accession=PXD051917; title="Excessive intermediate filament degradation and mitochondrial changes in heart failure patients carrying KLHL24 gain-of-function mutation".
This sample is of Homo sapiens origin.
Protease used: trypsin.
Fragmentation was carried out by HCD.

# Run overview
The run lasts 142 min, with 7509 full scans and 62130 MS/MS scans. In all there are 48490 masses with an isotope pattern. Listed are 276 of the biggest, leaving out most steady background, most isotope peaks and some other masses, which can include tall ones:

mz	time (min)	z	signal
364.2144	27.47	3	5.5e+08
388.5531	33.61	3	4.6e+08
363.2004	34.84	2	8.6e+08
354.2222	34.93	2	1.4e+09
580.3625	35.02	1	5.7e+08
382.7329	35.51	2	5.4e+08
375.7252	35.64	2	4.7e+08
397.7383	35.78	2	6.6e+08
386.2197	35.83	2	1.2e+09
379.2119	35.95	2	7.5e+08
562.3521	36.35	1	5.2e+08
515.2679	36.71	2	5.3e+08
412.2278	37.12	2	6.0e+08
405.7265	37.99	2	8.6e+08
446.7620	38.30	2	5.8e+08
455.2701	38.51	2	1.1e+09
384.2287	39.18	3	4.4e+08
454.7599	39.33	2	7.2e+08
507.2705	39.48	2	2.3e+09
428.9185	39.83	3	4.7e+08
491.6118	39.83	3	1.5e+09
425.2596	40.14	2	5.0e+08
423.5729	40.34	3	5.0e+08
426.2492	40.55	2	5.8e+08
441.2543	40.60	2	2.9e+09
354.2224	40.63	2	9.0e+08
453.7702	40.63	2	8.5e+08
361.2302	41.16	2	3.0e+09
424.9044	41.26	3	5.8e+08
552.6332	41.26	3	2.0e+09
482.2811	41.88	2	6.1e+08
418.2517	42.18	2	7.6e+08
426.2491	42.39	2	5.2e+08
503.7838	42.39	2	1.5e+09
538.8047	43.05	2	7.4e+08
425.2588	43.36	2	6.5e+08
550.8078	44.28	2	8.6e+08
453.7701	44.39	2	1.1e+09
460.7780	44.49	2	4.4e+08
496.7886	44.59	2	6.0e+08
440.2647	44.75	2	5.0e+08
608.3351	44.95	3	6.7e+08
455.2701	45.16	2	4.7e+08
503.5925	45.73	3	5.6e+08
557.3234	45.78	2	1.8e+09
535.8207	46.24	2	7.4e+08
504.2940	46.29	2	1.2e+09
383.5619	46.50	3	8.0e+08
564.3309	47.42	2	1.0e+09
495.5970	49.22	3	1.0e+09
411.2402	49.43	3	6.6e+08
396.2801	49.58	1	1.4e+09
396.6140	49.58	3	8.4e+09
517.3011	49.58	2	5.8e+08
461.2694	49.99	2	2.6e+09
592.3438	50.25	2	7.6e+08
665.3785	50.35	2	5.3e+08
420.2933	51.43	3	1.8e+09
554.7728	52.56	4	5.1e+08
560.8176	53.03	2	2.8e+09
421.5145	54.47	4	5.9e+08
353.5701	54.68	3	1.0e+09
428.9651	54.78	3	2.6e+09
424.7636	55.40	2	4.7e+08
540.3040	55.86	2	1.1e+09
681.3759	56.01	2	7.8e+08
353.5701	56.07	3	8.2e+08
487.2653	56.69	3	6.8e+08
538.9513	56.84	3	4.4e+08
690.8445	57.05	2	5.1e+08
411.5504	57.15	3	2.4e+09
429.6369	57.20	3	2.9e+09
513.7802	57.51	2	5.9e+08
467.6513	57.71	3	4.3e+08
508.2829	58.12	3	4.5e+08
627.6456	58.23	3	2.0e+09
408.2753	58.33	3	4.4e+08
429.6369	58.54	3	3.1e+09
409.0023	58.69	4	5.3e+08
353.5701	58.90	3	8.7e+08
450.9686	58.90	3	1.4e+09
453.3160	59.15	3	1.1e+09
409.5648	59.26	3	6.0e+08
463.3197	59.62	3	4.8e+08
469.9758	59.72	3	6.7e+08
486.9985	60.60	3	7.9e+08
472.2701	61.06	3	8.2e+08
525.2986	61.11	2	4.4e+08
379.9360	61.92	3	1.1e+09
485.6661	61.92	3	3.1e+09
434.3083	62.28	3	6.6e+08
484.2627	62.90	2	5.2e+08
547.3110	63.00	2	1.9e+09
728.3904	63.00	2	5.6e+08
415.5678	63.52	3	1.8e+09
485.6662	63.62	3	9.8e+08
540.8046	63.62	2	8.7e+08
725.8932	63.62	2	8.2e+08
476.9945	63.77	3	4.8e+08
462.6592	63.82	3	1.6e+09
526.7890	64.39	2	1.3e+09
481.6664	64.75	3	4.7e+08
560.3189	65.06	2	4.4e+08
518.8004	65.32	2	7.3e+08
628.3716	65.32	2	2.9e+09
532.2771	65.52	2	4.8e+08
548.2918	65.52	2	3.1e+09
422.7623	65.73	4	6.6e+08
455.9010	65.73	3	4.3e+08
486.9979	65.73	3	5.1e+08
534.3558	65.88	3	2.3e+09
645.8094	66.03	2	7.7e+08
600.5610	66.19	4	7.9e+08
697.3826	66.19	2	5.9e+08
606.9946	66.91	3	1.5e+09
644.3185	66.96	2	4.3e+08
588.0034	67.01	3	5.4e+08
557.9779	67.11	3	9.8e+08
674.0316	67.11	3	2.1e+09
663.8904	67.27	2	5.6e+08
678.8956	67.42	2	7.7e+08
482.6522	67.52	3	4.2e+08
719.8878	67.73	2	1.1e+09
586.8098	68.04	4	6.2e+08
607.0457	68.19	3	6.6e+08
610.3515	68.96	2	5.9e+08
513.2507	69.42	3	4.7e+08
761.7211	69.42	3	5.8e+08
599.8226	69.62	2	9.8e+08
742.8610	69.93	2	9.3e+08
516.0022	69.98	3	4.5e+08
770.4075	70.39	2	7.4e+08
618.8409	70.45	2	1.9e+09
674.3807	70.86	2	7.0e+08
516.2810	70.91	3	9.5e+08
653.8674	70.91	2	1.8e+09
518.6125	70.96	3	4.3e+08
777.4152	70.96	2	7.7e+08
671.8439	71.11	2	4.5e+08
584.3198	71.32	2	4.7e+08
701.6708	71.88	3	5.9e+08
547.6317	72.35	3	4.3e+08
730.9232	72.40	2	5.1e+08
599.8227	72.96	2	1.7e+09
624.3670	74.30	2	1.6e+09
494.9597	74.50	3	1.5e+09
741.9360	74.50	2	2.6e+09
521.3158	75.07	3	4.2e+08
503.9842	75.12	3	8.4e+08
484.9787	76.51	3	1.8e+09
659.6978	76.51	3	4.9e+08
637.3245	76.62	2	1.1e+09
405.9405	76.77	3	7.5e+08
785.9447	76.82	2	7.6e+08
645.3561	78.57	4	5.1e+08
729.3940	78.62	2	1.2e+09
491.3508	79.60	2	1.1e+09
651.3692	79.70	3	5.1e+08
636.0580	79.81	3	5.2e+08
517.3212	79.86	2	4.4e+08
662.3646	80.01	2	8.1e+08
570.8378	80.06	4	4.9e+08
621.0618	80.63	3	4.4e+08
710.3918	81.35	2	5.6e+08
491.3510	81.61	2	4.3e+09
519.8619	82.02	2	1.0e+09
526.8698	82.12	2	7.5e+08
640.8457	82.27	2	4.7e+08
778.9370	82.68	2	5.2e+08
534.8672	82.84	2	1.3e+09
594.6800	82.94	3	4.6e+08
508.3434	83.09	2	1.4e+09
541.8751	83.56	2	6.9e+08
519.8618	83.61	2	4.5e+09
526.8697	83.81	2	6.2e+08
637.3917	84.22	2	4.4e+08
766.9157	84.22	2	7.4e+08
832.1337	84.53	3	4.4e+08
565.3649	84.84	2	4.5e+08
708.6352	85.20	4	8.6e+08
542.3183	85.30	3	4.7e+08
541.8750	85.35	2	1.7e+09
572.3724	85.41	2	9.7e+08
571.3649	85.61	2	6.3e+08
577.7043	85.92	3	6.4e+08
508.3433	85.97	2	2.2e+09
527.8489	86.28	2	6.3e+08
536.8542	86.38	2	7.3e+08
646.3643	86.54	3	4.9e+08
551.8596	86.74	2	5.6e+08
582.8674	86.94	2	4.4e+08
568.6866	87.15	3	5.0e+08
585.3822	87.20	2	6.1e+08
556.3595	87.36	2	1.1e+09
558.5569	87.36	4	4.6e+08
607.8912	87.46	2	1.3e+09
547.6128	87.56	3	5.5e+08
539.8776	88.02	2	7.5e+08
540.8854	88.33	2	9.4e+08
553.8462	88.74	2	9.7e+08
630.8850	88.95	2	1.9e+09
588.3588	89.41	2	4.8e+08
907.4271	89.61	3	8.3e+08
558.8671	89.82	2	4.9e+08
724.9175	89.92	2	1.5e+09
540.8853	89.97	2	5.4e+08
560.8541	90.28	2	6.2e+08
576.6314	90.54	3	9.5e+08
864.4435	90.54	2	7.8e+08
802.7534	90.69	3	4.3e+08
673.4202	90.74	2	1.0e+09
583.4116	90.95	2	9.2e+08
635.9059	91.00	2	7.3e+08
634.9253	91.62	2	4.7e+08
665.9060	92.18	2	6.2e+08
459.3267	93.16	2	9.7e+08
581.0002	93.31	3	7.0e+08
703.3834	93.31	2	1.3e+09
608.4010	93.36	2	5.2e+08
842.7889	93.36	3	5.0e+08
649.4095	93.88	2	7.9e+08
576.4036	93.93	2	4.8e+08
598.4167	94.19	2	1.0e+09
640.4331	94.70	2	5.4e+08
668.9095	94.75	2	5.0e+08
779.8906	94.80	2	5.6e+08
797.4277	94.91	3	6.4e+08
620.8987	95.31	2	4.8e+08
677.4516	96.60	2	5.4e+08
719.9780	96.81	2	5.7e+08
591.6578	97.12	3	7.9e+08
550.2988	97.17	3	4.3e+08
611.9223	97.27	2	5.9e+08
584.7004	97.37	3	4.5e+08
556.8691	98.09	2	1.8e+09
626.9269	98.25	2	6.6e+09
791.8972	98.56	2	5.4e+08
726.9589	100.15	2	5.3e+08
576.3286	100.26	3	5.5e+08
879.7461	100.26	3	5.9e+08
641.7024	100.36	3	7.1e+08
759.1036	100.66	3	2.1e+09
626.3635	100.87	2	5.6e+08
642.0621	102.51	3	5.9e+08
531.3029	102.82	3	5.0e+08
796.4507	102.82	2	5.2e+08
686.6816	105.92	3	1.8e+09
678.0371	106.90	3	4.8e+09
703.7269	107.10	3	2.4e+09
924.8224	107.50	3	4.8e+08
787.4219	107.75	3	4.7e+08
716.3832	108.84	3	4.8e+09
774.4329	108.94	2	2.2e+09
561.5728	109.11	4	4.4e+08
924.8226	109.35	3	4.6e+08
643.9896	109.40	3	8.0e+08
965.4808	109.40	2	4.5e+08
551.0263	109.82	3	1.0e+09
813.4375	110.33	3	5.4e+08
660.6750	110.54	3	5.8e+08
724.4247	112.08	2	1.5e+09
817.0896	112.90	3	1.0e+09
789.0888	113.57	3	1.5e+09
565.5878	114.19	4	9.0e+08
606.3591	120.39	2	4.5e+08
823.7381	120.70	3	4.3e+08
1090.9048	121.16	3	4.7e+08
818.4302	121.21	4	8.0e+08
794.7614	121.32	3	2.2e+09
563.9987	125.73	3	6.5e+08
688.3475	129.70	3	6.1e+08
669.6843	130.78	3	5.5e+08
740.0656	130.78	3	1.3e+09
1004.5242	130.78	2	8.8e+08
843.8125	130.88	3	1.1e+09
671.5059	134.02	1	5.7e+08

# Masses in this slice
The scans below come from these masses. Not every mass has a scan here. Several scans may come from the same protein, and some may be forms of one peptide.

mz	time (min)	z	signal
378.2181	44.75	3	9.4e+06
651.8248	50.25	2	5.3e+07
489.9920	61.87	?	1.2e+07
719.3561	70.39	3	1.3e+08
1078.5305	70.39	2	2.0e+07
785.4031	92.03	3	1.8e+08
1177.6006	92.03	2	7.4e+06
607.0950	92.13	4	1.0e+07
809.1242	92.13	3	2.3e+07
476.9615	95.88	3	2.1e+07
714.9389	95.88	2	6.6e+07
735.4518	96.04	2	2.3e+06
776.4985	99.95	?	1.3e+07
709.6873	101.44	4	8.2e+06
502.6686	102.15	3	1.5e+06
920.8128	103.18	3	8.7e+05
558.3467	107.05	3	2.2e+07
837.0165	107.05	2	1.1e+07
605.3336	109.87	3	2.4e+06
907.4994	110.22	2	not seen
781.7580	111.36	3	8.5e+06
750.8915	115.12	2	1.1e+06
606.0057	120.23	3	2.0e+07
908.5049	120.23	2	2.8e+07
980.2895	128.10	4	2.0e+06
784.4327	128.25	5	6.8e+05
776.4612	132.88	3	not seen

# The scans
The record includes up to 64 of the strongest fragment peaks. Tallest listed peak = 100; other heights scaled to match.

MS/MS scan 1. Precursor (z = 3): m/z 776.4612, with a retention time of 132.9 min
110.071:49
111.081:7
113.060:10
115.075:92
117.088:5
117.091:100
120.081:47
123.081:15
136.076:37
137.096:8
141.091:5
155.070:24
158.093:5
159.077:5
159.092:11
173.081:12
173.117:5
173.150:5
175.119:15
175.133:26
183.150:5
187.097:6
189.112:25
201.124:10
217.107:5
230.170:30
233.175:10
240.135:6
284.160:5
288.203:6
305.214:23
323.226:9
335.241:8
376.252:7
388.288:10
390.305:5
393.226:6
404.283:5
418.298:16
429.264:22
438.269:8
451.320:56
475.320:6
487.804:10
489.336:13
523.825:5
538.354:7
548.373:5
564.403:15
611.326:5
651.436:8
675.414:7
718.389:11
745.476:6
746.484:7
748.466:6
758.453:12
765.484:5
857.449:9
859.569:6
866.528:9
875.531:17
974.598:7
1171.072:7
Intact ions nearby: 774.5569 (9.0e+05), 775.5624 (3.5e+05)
Fragment ions: y1 451.320 | tag ion 305.214 | b5 875.531 | b1 418.298 | y2 564.403 | b2 489.336 | b4-H2O 758.453 | imm(W) 159.092 | y5 866.528 | y3 651.436 | b6 974.598 | b3 675.414 | y7-H2O^2+ 523.825 | y4 765.484 | a1 390.305
Sequence: [+304.2071]-LAWTVVASEVVTNSLK[+304.2071] via the M+2 peak (prob. 0.99)
Protein: Titin (TTN, Q8WZ42)

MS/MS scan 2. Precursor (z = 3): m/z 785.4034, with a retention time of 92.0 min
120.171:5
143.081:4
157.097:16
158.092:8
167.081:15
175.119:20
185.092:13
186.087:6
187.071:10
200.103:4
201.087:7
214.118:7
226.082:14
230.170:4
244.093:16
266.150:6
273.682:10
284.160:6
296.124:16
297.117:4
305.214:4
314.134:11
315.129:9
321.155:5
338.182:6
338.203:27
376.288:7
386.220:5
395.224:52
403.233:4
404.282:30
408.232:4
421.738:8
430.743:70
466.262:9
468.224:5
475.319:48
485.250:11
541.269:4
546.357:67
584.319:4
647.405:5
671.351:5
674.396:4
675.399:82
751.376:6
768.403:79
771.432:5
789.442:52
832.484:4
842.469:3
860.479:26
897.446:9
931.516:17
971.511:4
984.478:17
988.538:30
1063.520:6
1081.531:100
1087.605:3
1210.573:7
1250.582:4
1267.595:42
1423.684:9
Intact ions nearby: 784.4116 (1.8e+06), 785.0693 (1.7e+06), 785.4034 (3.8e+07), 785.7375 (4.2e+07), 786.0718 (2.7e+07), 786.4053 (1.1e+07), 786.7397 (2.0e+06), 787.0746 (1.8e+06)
Fragment ions: y9 1081.531 | b4 675.399 | y6 768.403 | b3 546.357 | b5 789.442 | b2 475.319 | y11 1267.595 | b1 404.282 | b8 988.538 | b6 860.479 | y1 175.119 | y8 984.478 | b7 931.516 | internal-EN 244.093 | internal-GV 157.097 | internal-EPS-H2O 296.124 | internal-PS-H2O 167.081 | internal-EN-H2O 226.082 | internal-PS 185.092 | y3 485.250 | internal-EPS 314.134 | internal-GE 187.071 | y13 1423.684 | y7 897.446 | internal-AEN 315.129 | y1-NH3 158.092 | internal-GVG 214.118 | a1 376.288 | y10 1210.573 | internal-AE 201.087 | y6-NH3 751.376 | internal-PSV 284.160 | y2 338.182 | internal-PSV-H2O 266.150 | internal-NA 186.087 | y9-H2O 1063.520 | y5 671.351 | b5-H2O 771.432 | a4 647.405 | y3-NH3 468.224 | y2-NH3 321.155 | a6 832.484 | y9^2+ 541.269 | b8-NH3 971.511 | internal-AA 143.081 | tag ion 305.214 | internal-AEN-H2O 297.117 | internal-AAG 200.103 | y4 584.319 | b6-H2O 842.469 | b9 1087.605
Sequence: [+304.2071]-VAAENAAGVGEPSEPSVFYR (prob. 0.99)
Protein: Titin (TTN, Q8WZ42)

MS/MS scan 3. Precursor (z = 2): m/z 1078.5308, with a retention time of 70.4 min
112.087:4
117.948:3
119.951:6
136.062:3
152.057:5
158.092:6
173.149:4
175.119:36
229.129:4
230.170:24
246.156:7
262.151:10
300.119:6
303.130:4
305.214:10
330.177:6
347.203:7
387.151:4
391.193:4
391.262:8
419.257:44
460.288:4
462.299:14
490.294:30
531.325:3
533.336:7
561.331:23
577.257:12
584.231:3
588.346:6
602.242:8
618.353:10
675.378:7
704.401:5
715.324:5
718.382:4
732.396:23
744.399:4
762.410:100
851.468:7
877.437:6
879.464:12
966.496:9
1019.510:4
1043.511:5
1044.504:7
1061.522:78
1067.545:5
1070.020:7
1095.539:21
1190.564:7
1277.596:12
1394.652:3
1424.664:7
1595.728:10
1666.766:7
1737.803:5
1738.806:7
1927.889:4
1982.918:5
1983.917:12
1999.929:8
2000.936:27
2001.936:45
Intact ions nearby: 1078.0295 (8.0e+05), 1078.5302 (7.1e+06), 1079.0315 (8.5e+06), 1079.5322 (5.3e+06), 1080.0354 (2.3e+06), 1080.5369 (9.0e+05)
Fragment ions: y8 762.410 | y11 1061.522 | b1 419.257 | y1 175.119 | b2 490.294 | b3 561.331 | b5 732.396 | b8 1095.539 | a2 462.299 | b6 879.464 | y13 1277.596 | b4 618.353 | y16 1595.728 | tag ion 305.214 | b7 966.496 | a1 391.262 | y17 1666.766 | y3 347.203 | y7 675.378 | a6 851.468 | y18 isotope 1738.806 | y14 1424.664 | y11-NH3 1044.504 | a3 533.336 | y12 1190.564 | parent-NH3^2+ 1070.020 | y2 246.156 | y6 588.346 | y1-NH3 158.092 | y3-NH3 330.177 | y9 877.437 | internal-PSD 300.119 | y18 1737.803 | a5 704.401 | y11-H2O 1043.511 | a8 1067.545 | imm(R-NH3) 112.087 | y8-H2O 744.399 | internal-SSGA 303.130 | y4 460.288 | internal-PSDS 387.151 | y2-NH3 229.129 | b11 1394.652 | y5 531.325
Sequence: [+304.2071]-NAAGNFSEPSDSSGAITAR (prob. 0.99)
Protein: Titin (TTN, Q8WZ42)

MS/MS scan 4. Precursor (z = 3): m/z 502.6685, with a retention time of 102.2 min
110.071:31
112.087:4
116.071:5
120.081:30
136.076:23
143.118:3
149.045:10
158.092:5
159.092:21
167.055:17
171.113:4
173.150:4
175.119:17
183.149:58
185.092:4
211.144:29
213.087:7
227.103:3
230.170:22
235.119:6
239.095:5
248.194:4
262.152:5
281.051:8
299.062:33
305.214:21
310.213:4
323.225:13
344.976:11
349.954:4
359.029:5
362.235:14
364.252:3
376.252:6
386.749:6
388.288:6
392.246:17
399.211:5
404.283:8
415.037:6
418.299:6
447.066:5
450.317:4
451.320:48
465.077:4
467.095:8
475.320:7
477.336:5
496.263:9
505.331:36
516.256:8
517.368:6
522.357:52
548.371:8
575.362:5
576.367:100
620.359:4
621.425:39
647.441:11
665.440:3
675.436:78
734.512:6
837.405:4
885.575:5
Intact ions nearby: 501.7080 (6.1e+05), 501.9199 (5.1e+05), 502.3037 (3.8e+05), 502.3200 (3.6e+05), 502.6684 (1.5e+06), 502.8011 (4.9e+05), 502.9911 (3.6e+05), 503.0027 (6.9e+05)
Fragment ions: b3 576.367 | b4 675.436 | internal-PI-CO 183.149 | y2 522.357 | y1 451.320 | y3 621.425 | b2 505.331 | internal-PI 211.144 | tag ion 305.214 | b1 392.246 | a4 647.441 | a3 548.371 | y4 734.512 | a2 477.336 | b6 885.575 | internal-VPI 310.213 | internal-AV 171.113 | internal-AV-CO 143.118 | a1 364.252
Sequence: [+304.2071]-SLAVPIVAK[+304.2071] (prob. 0.99)
Protein: Titin (TTN, Q8WZ42)

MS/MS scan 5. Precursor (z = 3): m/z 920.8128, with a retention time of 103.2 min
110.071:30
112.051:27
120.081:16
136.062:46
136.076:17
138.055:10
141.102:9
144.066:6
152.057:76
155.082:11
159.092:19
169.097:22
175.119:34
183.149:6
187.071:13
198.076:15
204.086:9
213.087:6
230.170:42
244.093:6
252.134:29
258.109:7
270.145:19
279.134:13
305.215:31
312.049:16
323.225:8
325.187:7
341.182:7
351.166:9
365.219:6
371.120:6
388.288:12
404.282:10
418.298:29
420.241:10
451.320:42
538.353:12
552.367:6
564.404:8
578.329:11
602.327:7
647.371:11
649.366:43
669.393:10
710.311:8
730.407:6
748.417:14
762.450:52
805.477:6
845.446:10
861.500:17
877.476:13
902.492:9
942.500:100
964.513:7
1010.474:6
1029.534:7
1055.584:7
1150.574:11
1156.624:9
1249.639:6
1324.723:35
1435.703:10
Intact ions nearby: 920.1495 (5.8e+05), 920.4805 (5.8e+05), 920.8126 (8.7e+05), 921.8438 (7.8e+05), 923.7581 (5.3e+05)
Fragment ions: y9 942.500 | b4 762.450 | b3 649.366 | y13 1324.723 | y1 175.119 | tag ion 305.215 | y4^2+ 252.134 | b1 418.298 | internal-PAT 270.145 | b5 877.476 | b2 578.329 | b8 1150.574 | y8 845.446 | b11 1435.703 | y11 1156.624 | y10 1055.584 | internal-PGSV 341.182 | y5 602.327 | b6 964.513 | b9 1249.639
Sequence: [+304.2071]-IC[+57.0215]AIN[+0.9840]SEGVGEPATLPGSVVAQER via the M+1 peak (prob. 0.90)
Protein: Titin (TTN, Q8WZ42)

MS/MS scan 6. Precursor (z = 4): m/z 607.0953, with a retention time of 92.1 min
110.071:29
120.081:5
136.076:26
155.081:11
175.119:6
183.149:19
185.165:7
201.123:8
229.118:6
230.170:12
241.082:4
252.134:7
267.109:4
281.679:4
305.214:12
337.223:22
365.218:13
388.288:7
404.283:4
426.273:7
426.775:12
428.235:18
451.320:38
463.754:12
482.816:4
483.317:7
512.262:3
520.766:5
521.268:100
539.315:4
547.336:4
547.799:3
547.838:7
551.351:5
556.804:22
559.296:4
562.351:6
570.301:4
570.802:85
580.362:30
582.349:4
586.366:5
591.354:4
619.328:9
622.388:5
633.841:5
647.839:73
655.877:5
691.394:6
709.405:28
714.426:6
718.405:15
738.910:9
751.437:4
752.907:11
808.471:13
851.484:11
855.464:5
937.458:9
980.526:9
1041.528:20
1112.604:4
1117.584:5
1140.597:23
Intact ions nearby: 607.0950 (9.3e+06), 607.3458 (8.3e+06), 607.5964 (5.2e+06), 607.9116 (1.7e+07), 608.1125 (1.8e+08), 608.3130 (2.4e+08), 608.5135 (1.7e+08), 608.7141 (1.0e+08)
Fragment ions: b8^2+ 521.268 | b9^2+ 570.802 | b11^2+ 647.839 | y1 451.320 | y2 580.362 | imm(H) 110.071 | y3 709.405 | b9 1140.597 | b8 1041.528 | b6^2+ 428.235 | b5 718.405 | y4 808.471 | internal-PGPI 365.218 | tag ion 305.214 | b7^2+ 463.754 | internal-PG 155.081 | b13^2+ 752.907 | b10^2+ 619.328 | internal-VE-CO 201.123 | internal-PGP 252.134 | y3-H2O 691.394 | internal-VE 229.118 | y2-H2O 562.351 | b6 855.464 | a9 1112.604 | internal-EH 267.109 | y2-H2O^2+ 281.679 | b8-H2O^2+ 512.262
Sequence: [+304.2071]-AGVGEHADVPGPIIVEEK[+304.2071] (prob. 0.99)
Protein: Titin (TTN, Q8WZ42)

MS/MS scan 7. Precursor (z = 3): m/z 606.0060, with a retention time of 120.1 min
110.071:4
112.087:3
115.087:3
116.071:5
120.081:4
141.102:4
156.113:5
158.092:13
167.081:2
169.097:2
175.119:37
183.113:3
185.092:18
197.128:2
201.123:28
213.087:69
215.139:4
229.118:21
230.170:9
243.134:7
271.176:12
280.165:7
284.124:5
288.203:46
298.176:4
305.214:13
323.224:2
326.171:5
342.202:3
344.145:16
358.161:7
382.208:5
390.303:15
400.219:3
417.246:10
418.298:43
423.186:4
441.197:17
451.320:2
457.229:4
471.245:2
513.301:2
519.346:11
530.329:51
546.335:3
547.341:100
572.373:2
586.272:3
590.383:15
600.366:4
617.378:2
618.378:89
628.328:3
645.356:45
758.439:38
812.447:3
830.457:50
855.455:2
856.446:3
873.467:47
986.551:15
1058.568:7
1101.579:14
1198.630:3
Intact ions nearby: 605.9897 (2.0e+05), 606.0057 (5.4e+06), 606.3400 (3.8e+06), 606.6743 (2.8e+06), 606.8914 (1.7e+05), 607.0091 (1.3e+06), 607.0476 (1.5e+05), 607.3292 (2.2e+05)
Fragment ions: b2 547.341 | b3 618.378 | internal-PD 213.087 | y4 530.329 | b5 830.457 | y7 873.467 | y2 288.203 | y5 645.356 | b1 418.298 | y6 758.439 | y1 175.119 | internal-DI-CO 201.123 | internal-DI 229.118 | internal-PD-CO 185.092 | internal-PDID 441.197 | internal-DID 344.145 | a1 390.303 | a3 590.383 | y8 986.551 | y9 1101.579 | y1-NH3 158.092 | tag ion 305.214 | y2-NH3 271.176 | a2 519.346 | y3 417.246 | internal-LE 243.134 | b7 1058.568 | internal-DLE 358.161 | internal-APD 284.124 | internal-PDI 326.171 | internal-LE-CO 215.139 | internal-DIDL 457.229 | internal-AP-CO 141.102 | b3-H2O 600.366 | y5-NH3 628.328 | imm(R-NH3) 112.087 | y10 1198.630 | internal-IDL 342.202 | b5-H2O 812.447 | y3-NH3 400.219 | y7-NH3 856.446 | internal-LDLE 471.245 | y4-NH3 513.301 | y7-H2O 855.455 | internal-AP 169.097
Sequence: [+304.2071]-LEAPDIDLDLELR (prob. 0.99)
Protein: Titin (TTN, Q8WZ42)

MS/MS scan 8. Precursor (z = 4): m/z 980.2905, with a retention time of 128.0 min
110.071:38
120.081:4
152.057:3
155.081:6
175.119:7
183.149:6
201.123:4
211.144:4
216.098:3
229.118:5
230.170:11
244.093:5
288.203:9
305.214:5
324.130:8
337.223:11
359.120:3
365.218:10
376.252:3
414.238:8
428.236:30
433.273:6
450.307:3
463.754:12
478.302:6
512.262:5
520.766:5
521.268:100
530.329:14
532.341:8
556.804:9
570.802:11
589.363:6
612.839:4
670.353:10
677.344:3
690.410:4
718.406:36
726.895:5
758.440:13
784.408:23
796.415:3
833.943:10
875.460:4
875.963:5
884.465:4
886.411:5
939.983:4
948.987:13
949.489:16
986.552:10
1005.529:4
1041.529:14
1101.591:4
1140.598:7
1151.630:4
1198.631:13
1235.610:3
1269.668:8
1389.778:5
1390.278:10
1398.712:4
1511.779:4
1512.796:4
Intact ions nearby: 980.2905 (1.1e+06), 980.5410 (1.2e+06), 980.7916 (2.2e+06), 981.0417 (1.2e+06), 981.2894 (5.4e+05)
Relative to scan 6, this peptide measures about 1492.78 Da heavier. Recurring here: scan 6's b5, b6^2+, b7^2+, b8, b8^2+, b9 and b9^2+.
Fragment ions: b8^2+ 521.268 | imm(H) 110.071 | b5 718.406 | b6^2+ 428.236 | b8 1041.529 | y4 530.329 | y6 758.440 | y10 1198.631 | b7^2+ 463.754 | b9^2+ 570.802 | internal-PGPI 365.218 | y8 986.552 | y22^2+ isotope 1390.278 | y2 288.203 | y11 1269.668 | internal-GEH 324.130 | b3 532.341 | y1 175.119 | b9 1140.598 | internal-PGPII 478.302 | internal-PI-CO 183.149 | b4 589.363 | internal-PG 155.081 | b2 433.273 | y22^2+ 1389.778 | internal-VE 229.118 | b8-H2O^2+ 512.262 | tag ion 305.214 | y12 1398.712 | a5 690.410 | internal-VE-CO 201.123 | internal-PI 211.144 | b1 376.252
Sequence: [+304.2071]-AGVGEHADVPGPIIVEEK[+304.2071]LEAPDIDLDLELR (prob. 0.99)
Protein: Titin (TTN, Q8WZ42)

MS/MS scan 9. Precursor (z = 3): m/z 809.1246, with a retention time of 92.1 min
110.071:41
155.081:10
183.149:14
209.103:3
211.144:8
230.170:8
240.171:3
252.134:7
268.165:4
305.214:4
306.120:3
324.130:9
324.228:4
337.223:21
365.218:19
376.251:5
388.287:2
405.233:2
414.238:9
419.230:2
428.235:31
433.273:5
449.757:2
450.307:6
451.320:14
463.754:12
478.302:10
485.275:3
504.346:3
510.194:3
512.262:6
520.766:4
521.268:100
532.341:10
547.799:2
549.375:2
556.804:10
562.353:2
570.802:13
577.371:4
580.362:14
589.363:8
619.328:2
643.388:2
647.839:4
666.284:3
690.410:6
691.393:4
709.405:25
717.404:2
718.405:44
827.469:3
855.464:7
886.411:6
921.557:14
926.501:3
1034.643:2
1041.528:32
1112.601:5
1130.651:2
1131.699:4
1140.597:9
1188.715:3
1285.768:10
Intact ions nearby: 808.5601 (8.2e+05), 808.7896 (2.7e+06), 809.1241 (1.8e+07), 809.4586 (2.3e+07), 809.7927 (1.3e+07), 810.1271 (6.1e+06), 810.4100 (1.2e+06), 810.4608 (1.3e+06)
Same neutral mass as scan 6, at another charge and at about the same time. The peaks in common include scan 6's b8^2+, b9, b9^2+, b10^2+, b11^2+, y1, y2 and y3.
Fragment ions: b8^2+ 521.268 | b5 718.405 | imm(H) 110.071 | b8 1041.528 | b6^2+ 428.235 | y3 709.405 | internal-PGPI 365.218 | y2 580.362 | y1 451.320 | y5 921.557 | internal-PI-CO 183.149 | b9^2+ 570.802 | b7^2+ 463.754 | internal-PG 155.081 | y9 1285.768 | internal-PGPII 478.302 | b3 532.341 | b9 1140.597 | internal-GEH 324.130 | internal-PI 211.144 | b4 589.363 | b6 855.464 | internal-PGP 252.134 | a5 690.410 | b8-H2O^2+ 512.262 | b1 376.251 | b2 433.273 | a9 1112.601 | tag ion 305.214 | internal-PII 324.228 | y7 1131.699 | internal-GPI 268.165 | y3-H2O 691.393 | b11^2+ 647.839 | internal-PGPIIV 577.371 | y8 1188.715 | internal-GEH-H2O 306.120 | b7 926.501 | a3 504.346 | a6 827.469 | internal-HA 209.103 | b6-H2O^2+ 419.230 | y9^2+ 643.388 | b10^2+ 619.328 | y6 1034.643 | y2-H2O 562.353
Sequence: [+304.2071]-AGVGEHADVPGPIIVEEK[+304.2071] (prob. 0.99)
Protein: Titin (TTN, Q8WZ42)

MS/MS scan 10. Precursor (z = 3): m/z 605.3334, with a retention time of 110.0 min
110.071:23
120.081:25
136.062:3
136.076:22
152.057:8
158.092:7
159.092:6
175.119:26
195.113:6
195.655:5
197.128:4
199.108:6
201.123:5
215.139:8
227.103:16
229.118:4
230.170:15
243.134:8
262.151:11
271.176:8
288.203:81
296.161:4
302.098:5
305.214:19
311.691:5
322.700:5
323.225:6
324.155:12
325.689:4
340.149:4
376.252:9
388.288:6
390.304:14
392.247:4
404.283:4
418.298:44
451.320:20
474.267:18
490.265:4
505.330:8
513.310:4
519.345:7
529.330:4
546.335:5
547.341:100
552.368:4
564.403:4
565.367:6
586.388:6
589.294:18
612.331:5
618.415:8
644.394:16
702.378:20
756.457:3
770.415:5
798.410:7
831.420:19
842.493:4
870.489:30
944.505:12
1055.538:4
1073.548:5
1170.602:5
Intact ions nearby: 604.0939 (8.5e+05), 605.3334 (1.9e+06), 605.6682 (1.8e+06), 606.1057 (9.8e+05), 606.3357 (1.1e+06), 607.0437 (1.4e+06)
Fragment ions: b2 547.341 | y2 288.203 | b1 418.298 | b5 870.489 | y1 175.119 | y6 702.378 | tag ion 305.214 | y7 831.420 | y4 474.267 | y5 589.294 | internal-EP 227.103 | b3 644.394 | a1 390.304 | internal-EPP 324.155 | y8 944.505 | internal-EI-CO 215.139 | internal-EI 243.134 | y2-NH3 271.176 | y1-NH3 158.092 | a2 519.345 | internal-PP 195.113 | internal-EP-CO 199.108 | internal-DAD 302.098 | internal-LD-CO 201.123 | y10 1170.602 | y9 1073.548 | y9-H2O 1055.538 | internal-LD 229.118 | b2-H2O 529.330 | a5 842.493
Sequence: [+304.2071]-IEPPEIELDADLR (prob. 0.99)
Protein: Titin (TTN, Q8WZ42)

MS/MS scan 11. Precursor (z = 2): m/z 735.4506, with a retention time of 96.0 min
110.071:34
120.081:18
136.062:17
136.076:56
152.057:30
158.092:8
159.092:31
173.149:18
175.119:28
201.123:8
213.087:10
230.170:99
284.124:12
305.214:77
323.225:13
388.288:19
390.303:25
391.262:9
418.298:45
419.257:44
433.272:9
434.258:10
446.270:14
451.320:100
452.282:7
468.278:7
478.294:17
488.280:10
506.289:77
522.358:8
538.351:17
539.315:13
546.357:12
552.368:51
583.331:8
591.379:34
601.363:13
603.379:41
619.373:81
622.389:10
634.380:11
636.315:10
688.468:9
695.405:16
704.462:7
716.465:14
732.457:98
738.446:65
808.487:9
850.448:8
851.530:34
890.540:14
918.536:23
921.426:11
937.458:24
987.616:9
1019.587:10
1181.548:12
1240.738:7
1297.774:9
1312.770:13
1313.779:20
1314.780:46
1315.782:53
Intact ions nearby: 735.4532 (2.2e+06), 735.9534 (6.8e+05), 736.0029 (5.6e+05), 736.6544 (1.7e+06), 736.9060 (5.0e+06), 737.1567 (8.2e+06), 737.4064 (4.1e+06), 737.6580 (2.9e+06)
Fragment ions: y1 451.320 | b4 732.457 | b3 619.373 | tag ion 305.214 | b2 506.289 | y3 738.446 | y2 552.368 | b1 419.257 | a3 591.379 | y4 851.530 | imm(W) 159.092 | b5 918.536 | a2 478.294 | a5 890.540 | b3-H2O 601.363 | b6 1019.587 | b2-H2O 488.280 | a1 391.262 | internal-SI 201.123 | a4 704.462
Sequence: [+304.2071]-NSILWTK[+304.2071] (prob. 0.99)
Protein: Titin (TTN, Q8WZ42)

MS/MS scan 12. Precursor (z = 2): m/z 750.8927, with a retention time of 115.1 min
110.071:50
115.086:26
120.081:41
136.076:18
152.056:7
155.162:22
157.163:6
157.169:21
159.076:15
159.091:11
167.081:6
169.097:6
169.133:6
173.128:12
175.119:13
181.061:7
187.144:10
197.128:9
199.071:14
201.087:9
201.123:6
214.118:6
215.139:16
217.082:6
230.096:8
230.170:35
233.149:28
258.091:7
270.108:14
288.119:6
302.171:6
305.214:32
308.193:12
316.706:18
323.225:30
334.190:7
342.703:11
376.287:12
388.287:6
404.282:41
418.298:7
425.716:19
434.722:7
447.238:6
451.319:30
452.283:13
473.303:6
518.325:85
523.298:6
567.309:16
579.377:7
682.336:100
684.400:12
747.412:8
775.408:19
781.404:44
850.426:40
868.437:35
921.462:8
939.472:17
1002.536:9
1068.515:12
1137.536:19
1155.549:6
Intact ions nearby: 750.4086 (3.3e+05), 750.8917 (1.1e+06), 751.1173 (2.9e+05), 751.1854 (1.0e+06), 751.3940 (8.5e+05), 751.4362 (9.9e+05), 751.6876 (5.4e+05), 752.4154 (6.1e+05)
Fragment ions: b3 682.336 | b4 781.404 | imm(F) 120.081 | b5-H2O 850.426 | b5 868.437 | tag ion 305.214 | y2 233.149 | b8-H2O 1137.536 | b6 939.472 | y2-H2O 215.139 | b2 567.309 | internal-SAE-H2O 270.108 | b1 452.283 | b7 1068.515 | b6-H2O 921.462 | internal-SIT 302.171 | b8 1155.549 | internal-SAE 288.119
Sequence: [+304.2071]-FDDVSAESITL (prob. 0.99)
Protein: Titin (TTN, Q8WZ42)

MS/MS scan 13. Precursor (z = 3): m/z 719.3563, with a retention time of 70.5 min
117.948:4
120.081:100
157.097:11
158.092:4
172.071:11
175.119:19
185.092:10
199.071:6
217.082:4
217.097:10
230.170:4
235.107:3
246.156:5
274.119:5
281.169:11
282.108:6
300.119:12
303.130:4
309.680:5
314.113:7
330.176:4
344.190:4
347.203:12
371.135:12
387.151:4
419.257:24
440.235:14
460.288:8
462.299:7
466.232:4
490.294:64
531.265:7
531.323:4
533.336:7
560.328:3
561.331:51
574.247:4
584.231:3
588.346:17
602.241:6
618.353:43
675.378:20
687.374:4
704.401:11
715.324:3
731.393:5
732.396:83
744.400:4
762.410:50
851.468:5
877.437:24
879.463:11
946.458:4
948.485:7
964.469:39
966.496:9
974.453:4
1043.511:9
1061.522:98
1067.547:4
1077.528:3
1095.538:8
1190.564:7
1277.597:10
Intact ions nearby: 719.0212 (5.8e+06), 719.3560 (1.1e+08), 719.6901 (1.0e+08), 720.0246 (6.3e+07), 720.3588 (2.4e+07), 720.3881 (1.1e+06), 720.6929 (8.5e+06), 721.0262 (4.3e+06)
Same neutral mass as scan 3, in a different charge state and at about the same time. The peaks in common include scan 3's y5, y6, y7, y8, y9, y11, y12 and y13.
Fragment ions: imm(F) 120.081 | y11 1061.522 | b5 732.396 | b2 490.294 | b3 561.331 | y8 762.410 | b4 618.353 | y10 964.469 | b1 419.257 | y9 877.437 | y7 675.378 | y1 175.119 | y6 588.346 | internal-PSD 300.119 | y3 347.203 | internal-PS-CO 157.097 | a5 704.401 | b6 879.463 | internal-GN 172.071 | internal-FS-H2O 217.097 | y13 1277.597 | internal-PS 185.092 | b7 966.496 | y11-H2O 1043.511 | b8 1095.538 | y4 460.288 | a3 533.336 | y12 1190.564 | y11^2+ 531.265 | b7-H2O 948.485 | a2 462.299 | internal-SE-H2O 199.071 | internal-PSD-H2O 282.108 | a6 851.468 | y2 246.156 | y10-H2O 946.458 | y8-H2O 744.400 | y1-NH3 158.092 | y5 531.323 | internal-SE 217.082 | a8 1067.547 | internal-SSGA 303.130 | internal-PSDS 387.151 | y3-NH3 330.176 | b8-H2O 1077.528 | internal-FS 235.107
Sequence: [+304.2071]-NAAGNFSEPSDSSGAITAR (prob. 0.99)
Protein: Titin (TTN, Q8WZ42)

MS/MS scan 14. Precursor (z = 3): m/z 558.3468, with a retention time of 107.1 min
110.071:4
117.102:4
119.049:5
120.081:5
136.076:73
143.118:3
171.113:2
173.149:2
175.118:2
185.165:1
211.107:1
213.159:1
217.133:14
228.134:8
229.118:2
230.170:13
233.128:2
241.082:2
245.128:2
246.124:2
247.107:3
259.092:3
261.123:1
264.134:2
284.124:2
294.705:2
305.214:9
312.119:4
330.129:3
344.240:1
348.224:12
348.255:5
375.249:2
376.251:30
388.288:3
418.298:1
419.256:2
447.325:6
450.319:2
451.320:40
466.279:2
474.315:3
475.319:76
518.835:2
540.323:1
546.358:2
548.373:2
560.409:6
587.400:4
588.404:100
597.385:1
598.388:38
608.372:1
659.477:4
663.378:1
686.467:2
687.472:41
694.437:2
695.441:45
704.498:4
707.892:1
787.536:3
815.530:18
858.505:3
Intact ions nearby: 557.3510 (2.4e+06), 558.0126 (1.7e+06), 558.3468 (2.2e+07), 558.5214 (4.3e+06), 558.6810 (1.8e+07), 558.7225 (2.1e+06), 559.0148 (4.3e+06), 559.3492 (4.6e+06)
Fragment ions: b3 588.404 | b2 475.319 | imm(Y) 136.076 | y3 695.441 | b4 687.472 | y1 451.320 | y2 598.388 | b1 376.251 | b5 815.530 | internal-PF-CO 217.133 | y3^2+ 348.224 | tag ion 305.214 | internal-VQ 228.134 | a2 447.325 | a3 560.409 | imm(F) 120.081 | a1 348.255 | a4 659.477 | y4 858.505 | a5 787.536 | internal-PF 245.128 | internal-YP-CO 233.128 | internal-VI 213.159 | internal-VI-CO 185.165 | internal-YP 261.123
Sequence: [+304.2071]-AVIVQYPFK[+304.2071] (prob. 0.99)
Protein: Titin (TTN, Q8WZ42)

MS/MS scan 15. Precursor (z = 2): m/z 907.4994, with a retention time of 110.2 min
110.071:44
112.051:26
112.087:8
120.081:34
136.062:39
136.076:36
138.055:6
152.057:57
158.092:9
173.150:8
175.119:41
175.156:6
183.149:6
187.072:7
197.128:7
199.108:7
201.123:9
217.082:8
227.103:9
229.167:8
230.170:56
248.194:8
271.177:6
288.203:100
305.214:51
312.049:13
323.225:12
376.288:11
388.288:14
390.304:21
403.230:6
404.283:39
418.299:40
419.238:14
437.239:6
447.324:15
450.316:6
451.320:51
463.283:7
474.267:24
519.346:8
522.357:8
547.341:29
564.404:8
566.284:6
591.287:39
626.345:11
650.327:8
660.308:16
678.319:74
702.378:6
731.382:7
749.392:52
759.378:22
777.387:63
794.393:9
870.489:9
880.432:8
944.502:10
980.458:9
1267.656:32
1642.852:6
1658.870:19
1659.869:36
Same neutral mass as scan 10, in a different charge state and at about the same time. Shared peaks include scan 10's b1, b2, b5, y1, y2, y4, y6 and y8.
Fragment ions: y2 288.203 | tag ion 305.214 | y1 175.119 | b1 418.299 | y11 1267.656 | b2 547.341 | y4 474.267 | a1 390.304 | y8 944.502 | y1-NH3 158.092 | b5 870.489 | a2 519.346 | imm(R-NH3) 112.087 | y6 702.378 | y3 403.230 | internal-PPEIE 566.284 | internal-PPEI 437.239 | y2-NH3 271.177
Sequence: [+304.2071]-IEPPEIELDADLR (prob. 0.99)
Protein: Titin (TTN, Q8WZ42)

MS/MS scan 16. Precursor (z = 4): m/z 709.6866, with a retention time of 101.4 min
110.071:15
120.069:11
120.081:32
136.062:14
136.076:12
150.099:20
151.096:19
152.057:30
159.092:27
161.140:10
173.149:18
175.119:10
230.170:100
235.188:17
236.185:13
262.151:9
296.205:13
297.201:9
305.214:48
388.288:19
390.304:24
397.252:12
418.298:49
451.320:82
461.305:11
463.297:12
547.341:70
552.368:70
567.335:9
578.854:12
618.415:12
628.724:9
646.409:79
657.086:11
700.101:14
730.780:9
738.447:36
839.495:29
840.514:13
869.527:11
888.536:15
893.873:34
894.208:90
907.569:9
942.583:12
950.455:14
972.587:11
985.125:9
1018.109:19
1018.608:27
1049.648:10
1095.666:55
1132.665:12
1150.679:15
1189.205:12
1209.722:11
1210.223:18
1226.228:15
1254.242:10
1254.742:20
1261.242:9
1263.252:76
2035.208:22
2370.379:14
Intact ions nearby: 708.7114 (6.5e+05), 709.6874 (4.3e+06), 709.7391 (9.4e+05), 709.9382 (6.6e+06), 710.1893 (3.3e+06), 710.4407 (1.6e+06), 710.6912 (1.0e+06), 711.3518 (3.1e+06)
Fragment ions: y1 451.320 | b3 646.409 | y2 552.368 | b2 547.341 | y14^2+ 1095.666 | b1 418.298 | tag ion 305.214 | y3 738.447 | y4 839.495 | imm(W) 159.092 | a1 390.304 | y16^2+ isotope 1210.223 | y7 1150.679 | b14^3+ 700.101 | y9^2+ 840.514 | b8^2+ 578.854 | a3 618.415 | y7-H2O 1132.665 | b12^2+ 942.583 | y16^2+ 1209.722 | b14^2+ 1049.648 | y7-NH3^2+ 567.335 | y14^3+ 730.780 | b12^3+ 628.724
Sequence: [+304.2071]-IEVPISGRPK[+304.2071]PTITWTK[+304.2071] (prob. 0.99)
Protein: Titin (TTN, Q8WZ42)

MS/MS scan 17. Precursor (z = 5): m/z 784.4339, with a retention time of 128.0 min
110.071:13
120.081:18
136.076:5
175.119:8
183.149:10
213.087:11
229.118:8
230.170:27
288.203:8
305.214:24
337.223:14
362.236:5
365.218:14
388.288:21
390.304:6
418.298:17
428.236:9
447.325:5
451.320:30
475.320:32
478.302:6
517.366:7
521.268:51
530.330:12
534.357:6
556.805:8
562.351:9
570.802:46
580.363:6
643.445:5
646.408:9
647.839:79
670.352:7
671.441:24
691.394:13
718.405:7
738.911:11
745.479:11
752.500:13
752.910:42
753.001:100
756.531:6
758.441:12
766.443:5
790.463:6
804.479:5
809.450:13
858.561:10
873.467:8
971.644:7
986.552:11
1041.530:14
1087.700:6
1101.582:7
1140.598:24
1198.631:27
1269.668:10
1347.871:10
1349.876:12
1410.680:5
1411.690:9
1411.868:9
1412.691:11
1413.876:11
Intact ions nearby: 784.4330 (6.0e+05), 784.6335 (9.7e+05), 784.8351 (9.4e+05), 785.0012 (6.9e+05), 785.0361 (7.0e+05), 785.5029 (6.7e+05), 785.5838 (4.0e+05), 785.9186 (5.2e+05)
The same neutral mass as scan 8, at another charge and at about the same time. Recurring here: scan 8's b9^2+, y1, y2, y4, y6, y8, y10 and y11.
Fragment ions: b11^2+ 647.839 | b8^2+ 521.268 | b9^2+ 570.802 | b13^2+ 752.910 | y10 1198.631 | b9 1140.598 | tag ion 305.214 | b8 1041.530 | internal-PGPI 365.218 | imm(H) 110.071 | b14^2+ 809.450 | internal-EEK[+304.2071] 691.394 | y6 758.441 | y4 530.330 | y8 986.552 | internal-PD 213.087 | y11 1269.668 | b6^2+ 428.236 | internal-EK[+304.2071] 562.351 | y1 175.119 | y2 288.203 | y7 873.467 | internal-VE 229.118 | y9 1101.582 | b5 718.405 | internal-PGPII 478.302 | internal-VEEK[+304.2071] 790.463 | internal-EK[+304.2071]-CO 534.357 | internal-EEK[+304.2071]L 804.479
Sequence: [+304.2071]-AGVGEHADVPGPIIVEEK[+304.2071]LEAPDIDLDLELR (prob. 0.98)
Protein: Titin (TTN, Q8WZ42)

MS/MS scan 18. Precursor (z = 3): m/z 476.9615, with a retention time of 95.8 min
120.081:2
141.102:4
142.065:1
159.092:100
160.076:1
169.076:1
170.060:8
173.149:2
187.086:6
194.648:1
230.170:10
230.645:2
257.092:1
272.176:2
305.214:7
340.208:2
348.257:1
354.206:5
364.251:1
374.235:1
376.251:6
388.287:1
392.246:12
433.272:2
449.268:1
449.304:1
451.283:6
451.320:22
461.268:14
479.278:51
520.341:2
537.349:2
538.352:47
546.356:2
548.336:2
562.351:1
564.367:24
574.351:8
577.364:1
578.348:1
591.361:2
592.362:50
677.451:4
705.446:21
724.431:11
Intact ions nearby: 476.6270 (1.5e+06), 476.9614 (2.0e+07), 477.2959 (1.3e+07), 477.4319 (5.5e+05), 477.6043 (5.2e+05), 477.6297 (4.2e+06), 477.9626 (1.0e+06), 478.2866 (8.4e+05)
Fragment ions: imm(W) 159.092 | b2 479.278 | b3 592.362 | y2 538.352 | a3 564.367 | y1 451.320 | b4 705.446 | b2-H2O 461.268 | b1 392.246 | y3 724.431 | b3-H2O 574.351 | tag ion 305.214 | a2 451.283 | y3-NH3^2+ 354.206 | a4 677.451 | y2-H2O 520.341 | a1 364.251
Sequence: [+304.2071]-SSILWSK[+304.2071] (prob. 0.99)
Protein: Titin (TTN, Q8WZ42)

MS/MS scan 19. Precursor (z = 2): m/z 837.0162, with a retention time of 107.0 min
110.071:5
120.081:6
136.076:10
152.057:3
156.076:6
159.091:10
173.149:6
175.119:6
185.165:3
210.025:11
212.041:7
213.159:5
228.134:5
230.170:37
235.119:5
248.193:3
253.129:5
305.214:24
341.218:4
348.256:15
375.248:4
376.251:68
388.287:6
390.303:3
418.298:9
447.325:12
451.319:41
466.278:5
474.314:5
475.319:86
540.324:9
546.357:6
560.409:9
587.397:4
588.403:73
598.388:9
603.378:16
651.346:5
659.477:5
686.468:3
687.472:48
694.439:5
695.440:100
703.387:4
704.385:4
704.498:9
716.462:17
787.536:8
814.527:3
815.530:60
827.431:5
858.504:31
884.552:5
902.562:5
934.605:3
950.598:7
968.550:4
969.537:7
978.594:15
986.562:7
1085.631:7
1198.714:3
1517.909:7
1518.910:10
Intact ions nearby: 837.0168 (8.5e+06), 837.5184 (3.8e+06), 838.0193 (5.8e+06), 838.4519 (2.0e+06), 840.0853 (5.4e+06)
The same neutral mass as scan 14, at another charge and at about the same time. Recurring here: scan 14's b2, b3, b4, b5, y1, y2, y3 and y4.
Fragment ions: y3 695.440 | b2 475.319 | b3 588.403 | b1 376.251 | b5 815.530 | b4 687.472 | y1 451.319 | y4 858.504 | tag ion 305.214 | a1 348.256 | b6 978.594 | a2 447.325 | imm(Y) 136.076 | a3 560.409 | y2 598.388 | a5 787.536 | a6 950.598 | y6 1085.631 | y5 986.562 | y5-NH3 969.537 | imm(F) 120.081 | a4 659.477 | internal-VQ 228.134 | internal-VI 213.159 | internal-IVQ 341.218 | y7 1198.714 | internal-VI-CO 185.165
Sequence: [+304.2071]-AVIVQYPFK[+304.2071] (prob. 0.99)
Protein: Titin (TTN, Q8WZ42)

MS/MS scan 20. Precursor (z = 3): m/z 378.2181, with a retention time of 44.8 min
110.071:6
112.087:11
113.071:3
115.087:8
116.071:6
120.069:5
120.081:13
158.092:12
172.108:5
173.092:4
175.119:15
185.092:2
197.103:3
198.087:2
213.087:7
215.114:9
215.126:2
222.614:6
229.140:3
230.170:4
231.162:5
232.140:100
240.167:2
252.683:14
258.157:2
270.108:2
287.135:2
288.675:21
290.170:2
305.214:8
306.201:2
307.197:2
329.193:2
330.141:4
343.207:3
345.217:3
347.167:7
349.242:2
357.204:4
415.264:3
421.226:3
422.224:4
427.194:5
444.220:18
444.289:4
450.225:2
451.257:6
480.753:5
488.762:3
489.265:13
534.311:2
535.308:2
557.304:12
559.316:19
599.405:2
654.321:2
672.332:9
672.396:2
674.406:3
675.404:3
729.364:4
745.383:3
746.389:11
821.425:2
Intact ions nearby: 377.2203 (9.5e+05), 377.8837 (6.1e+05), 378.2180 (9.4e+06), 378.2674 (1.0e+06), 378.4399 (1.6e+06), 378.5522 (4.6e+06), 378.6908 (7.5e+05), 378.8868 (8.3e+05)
Fragment ions: y2 232.140 | b2^2+ 288.675 | b2-NH3 559.316 | y4 444.220 | y1 175.119 | y1-NH3 158.092 | y5 557.304 | imm(R-NH3) 112.087 | y6 672.332 | y2-NH3 215.114 | tag ion 305.214 | internal-PD 213.087 | y3 347.167 | b5^2+ 451.257 | y4^2+ 222.614 | b1^2+ 231.162 | y4-NH3 427.194 | y3-NH3 330.141 | b3^2+ 345.217 | b3-NH3 672.396 | internal-PD-CO 185.092 | y6-H2O 654.321 | internal-PDG 270.108
Sequence: [+304.2071]-RDLPDGR (prob. 0.99)
Protein: Titin (TTN, Q8WZ42)

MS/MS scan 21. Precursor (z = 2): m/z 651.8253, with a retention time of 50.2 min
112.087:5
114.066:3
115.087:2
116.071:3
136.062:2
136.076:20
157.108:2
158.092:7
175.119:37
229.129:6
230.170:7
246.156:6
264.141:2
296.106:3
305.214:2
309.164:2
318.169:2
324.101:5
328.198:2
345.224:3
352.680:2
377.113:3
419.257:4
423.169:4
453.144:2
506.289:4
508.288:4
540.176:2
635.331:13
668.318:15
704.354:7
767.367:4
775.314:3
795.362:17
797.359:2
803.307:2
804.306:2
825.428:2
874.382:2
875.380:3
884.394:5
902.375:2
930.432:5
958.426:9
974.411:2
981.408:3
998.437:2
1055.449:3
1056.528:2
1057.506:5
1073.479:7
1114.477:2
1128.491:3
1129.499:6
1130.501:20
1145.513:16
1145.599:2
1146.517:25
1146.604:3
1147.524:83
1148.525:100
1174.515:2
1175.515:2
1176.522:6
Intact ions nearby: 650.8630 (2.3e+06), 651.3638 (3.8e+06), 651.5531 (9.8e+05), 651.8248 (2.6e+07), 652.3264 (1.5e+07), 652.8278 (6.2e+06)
Fragment ions: y1 175.119 | imm(Y) 136.076 | b4 795.362 | y5 668.318 | b3 635.331 | b5 958.426 | y1-NH3 158.092 | y2-NH3 229.129 | y2 246.156 | y7 884.394 | imm(R-NH3) 112.087 | a5 930.432 | b2 506.289 | y4 508.288 | b1 419.257 | internal-C[+57.0215]YV 423.169 | a4 767.367 | internal-SEC[+57.0215] 377.113 | y3 345.224 | y6 797.359 | internal-SEC[+57.0215]Y 540.176 | tag ion 305.214 | y3-NH3 328.198 | y1-H2O 157.108 | internal-EC[+57.0215]Y 453.144
Sequence: [+304.2071]-NSEC[+57.0215]YVAR (prob. 0.99)
Protein: Titin (TTN, Q8WZ42)

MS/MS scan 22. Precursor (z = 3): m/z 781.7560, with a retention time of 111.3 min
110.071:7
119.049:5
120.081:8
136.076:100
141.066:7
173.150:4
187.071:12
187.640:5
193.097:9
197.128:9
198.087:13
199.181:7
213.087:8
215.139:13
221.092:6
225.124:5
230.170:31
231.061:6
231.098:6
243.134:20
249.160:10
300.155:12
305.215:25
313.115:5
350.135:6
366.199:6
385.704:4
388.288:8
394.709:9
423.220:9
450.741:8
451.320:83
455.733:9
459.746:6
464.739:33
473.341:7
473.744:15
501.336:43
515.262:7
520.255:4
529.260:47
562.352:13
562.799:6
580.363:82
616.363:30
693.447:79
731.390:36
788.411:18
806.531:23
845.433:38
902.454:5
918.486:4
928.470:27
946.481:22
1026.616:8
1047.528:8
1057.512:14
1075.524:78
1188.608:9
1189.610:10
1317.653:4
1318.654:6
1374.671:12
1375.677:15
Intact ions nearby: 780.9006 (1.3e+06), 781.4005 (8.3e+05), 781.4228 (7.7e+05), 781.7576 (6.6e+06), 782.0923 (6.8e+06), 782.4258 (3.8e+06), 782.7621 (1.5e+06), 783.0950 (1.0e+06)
Fragment ions: imm(Y) 136.076 | y1 451.320 | y2 580.363 | y3 693.447 | b8 1075.524 | b2 501.336 | b6 845.433 | b4 731.390 | b3 616.363 | b7-H2O 928.470 | tag ion 305.215 | y4 806.531 | b7 946.481 | internal-EI 243.134 | b5 788.411 | b11 isotope 1375.677 | b8-H2O 1057.512 | internal-EI-CO 215.139 | y2-H2O 562.352 | internal-EG 187.071 | b11 1374.671 | internal-IEG 300.155 | b9 isotope 1189.610 | internal-GY-CO 193.097 | b9 1188.608 | internal-TE-H2O 213.087 | a8 1047.528 | y6 1026.616 | a2 473.341 | internal-EGY 350.135 | internal-TE 231.098 | internal-GY 221.092 | internal-DD 231.061 | b10 isotope 1318.654 | internal-EI-H2O 225.124 | b10 1317.653 | a7 918.486
Sequence: [+304.2071]-PVDDGGTEIEGYILEK[+304.2071] (prob. 0.99)
Protein: Titin (TTN, Q8WZ42)

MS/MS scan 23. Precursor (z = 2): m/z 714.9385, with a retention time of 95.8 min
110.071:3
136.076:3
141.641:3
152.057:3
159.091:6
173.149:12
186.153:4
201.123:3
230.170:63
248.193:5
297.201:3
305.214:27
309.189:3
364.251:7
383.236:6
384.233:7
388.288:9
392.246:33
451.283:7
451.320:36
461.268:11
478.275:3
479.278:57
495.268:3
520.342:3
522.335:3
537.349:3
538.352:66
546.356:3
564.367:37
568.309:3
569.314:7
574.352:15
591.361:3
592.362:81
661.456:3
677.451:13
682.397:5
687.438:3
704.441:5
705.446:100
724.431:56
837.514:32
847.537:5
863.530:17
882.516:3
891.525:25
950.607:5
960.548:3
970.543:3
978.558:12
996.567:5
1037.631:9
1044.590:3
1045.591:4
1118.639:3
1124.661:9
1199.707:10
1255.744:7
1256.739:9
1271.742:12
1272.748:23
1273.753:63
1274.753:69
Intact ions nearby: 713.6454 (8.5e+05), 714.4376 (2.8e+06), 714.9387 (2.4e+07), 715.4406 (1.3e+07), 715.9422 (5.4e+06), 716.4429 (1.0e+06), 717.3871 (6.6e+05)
The same neutral mass as scan 18, at another charge and at about the same time. Shared peaks include scan 18's b1, b2, b3, b4, y1, y2 and y3.
Fragment ions: b4 705.446 | b3 592.362 | y2 538.352 | b2 479.278 | y3 724.431 | a3 564.367 | y1 451.320 | b1 392.246 | y4 837.514 | tag ion 305.214 | b5 891.525 | a5 863.530 | b3-H2O 574.352 | a4 677.451 | b6 978.558 | b2-H2O 461.268 | y6 1037.631 | a2 451.283 | a1 364.251 | imm(W) 159.091 | y5 950.607 | b6-H2O 960.548 | b4-H2O 687.438 | internal-SI 201.123 | y2-H2O 520.342
Sequence: [+304.2071]-SSILWSK[+304.2071] (prob. 0.99)
Protein: Titin (TTN, Q8WZ42)

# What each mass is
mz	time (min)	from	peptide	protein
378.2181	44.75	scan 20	[+304.2071]-RDLPDGR	TTN
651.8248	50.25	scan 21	[+304.2071]-NSEC[+57.0215]YVAR	TTN
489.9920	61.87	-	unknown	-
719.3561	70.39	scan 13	[+304.2071]-NAAGNFSEPSDSSGAITAR	TTN
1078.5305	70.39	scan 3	[+304.2071]-NAAGNFSEPSDSSGAITAR	TTN
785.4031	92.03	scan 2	[+304.2071]-VAAENAAGVGEPSEPSVFYR	TTN
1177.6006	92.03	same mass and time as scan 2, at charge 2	[+304.2071]-VAAENAAGVGEPSEPSVFYR	TTN
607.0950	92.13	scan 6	[+304.2071]-AGVGEHADVPGPIIVEEK[+304.2071]	TTN
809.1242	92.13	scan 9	[+304.2071]-AGVGEHADVPGPIIVEEK[+304.2071]	TTN
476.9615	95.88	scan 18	[+304.2071]-SSILWSK[+304.2071]	TTN
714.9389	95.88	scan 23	[+304.2071]-SSILWSK[+304.2071]	TTN
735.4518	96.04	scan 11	[+304.2071]-NSILWTK[+304.2071]	TTN
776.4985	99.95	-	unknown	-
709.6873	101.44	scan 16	[+304.2071]-IEVPISGRPK[+304.2071]PTITWTK[+304.2071]	TTN
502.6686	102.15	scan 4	[+304.2071]-SLAVPIVAK[+304.2071]	TTN
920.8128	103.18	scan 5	[+304.2071]-IC[+57.0215]AIN[+0.9840]SEGVGEPATLPGSVVAQER via the M+1 peak	TTN
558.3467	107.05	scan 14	[+304.2071]-AVIVQYPFK[+304.2071]	TTN
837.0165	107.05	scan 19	[+304.2071]-AVIVQYPFK[+304.2071]	TTN
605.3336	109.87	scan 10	[+304.2071]-IEPPEIELDADLR	TTN
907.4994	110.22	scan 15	[+304.2071]-IEPPEIELDADLR	TTN
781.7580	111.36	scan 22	[+304.2071]-PVDDGGTEIEGYILEK[+304.2071]	TTN
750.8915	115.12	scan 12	[+304.2071]-FDDVSAESITL	TTN
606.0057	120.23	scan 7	[+304.2071]-LEAPDIDLDLELR	TTN
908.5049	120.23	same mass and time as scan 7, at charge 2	[+304.2071]-LEAPDIDLDLELR	TTN
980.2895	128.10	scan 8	[+304.2071]-AGVGEHADVPGPIIVEEK[+304.2071]LEAPDIDLDLELR	TTN
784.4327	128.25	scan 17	[+304.2071]-AGVGEHADVPGPIIVEEK[+304.2071]LEAPDIDLDLELR	TTN
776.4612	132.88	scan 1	[+304.2071]-LAWTVVASEVVTNSLK[+304.2071] via the M+2 peak	TTN

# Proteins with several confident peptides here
- Scans 1, 2, 3, 4, 5, 6, 7, 8, 9, 10, 11, 12, 13, 14, 15, 16, 17, 18, 19, 20, 21, 22 and 23: 17 peptides of Titin (TTN, Q8WZ42). These scans cover residues 23846-23876, 24143-24151, 24176-24192, 24259-24269, 24392-24398, 24438-24445, 24487-24493, 24691-24706, 25422-25430, 25608-25626, 25852-25867, 25903-25922, 26005-26041 and 26556-26562 of its 34350 residues.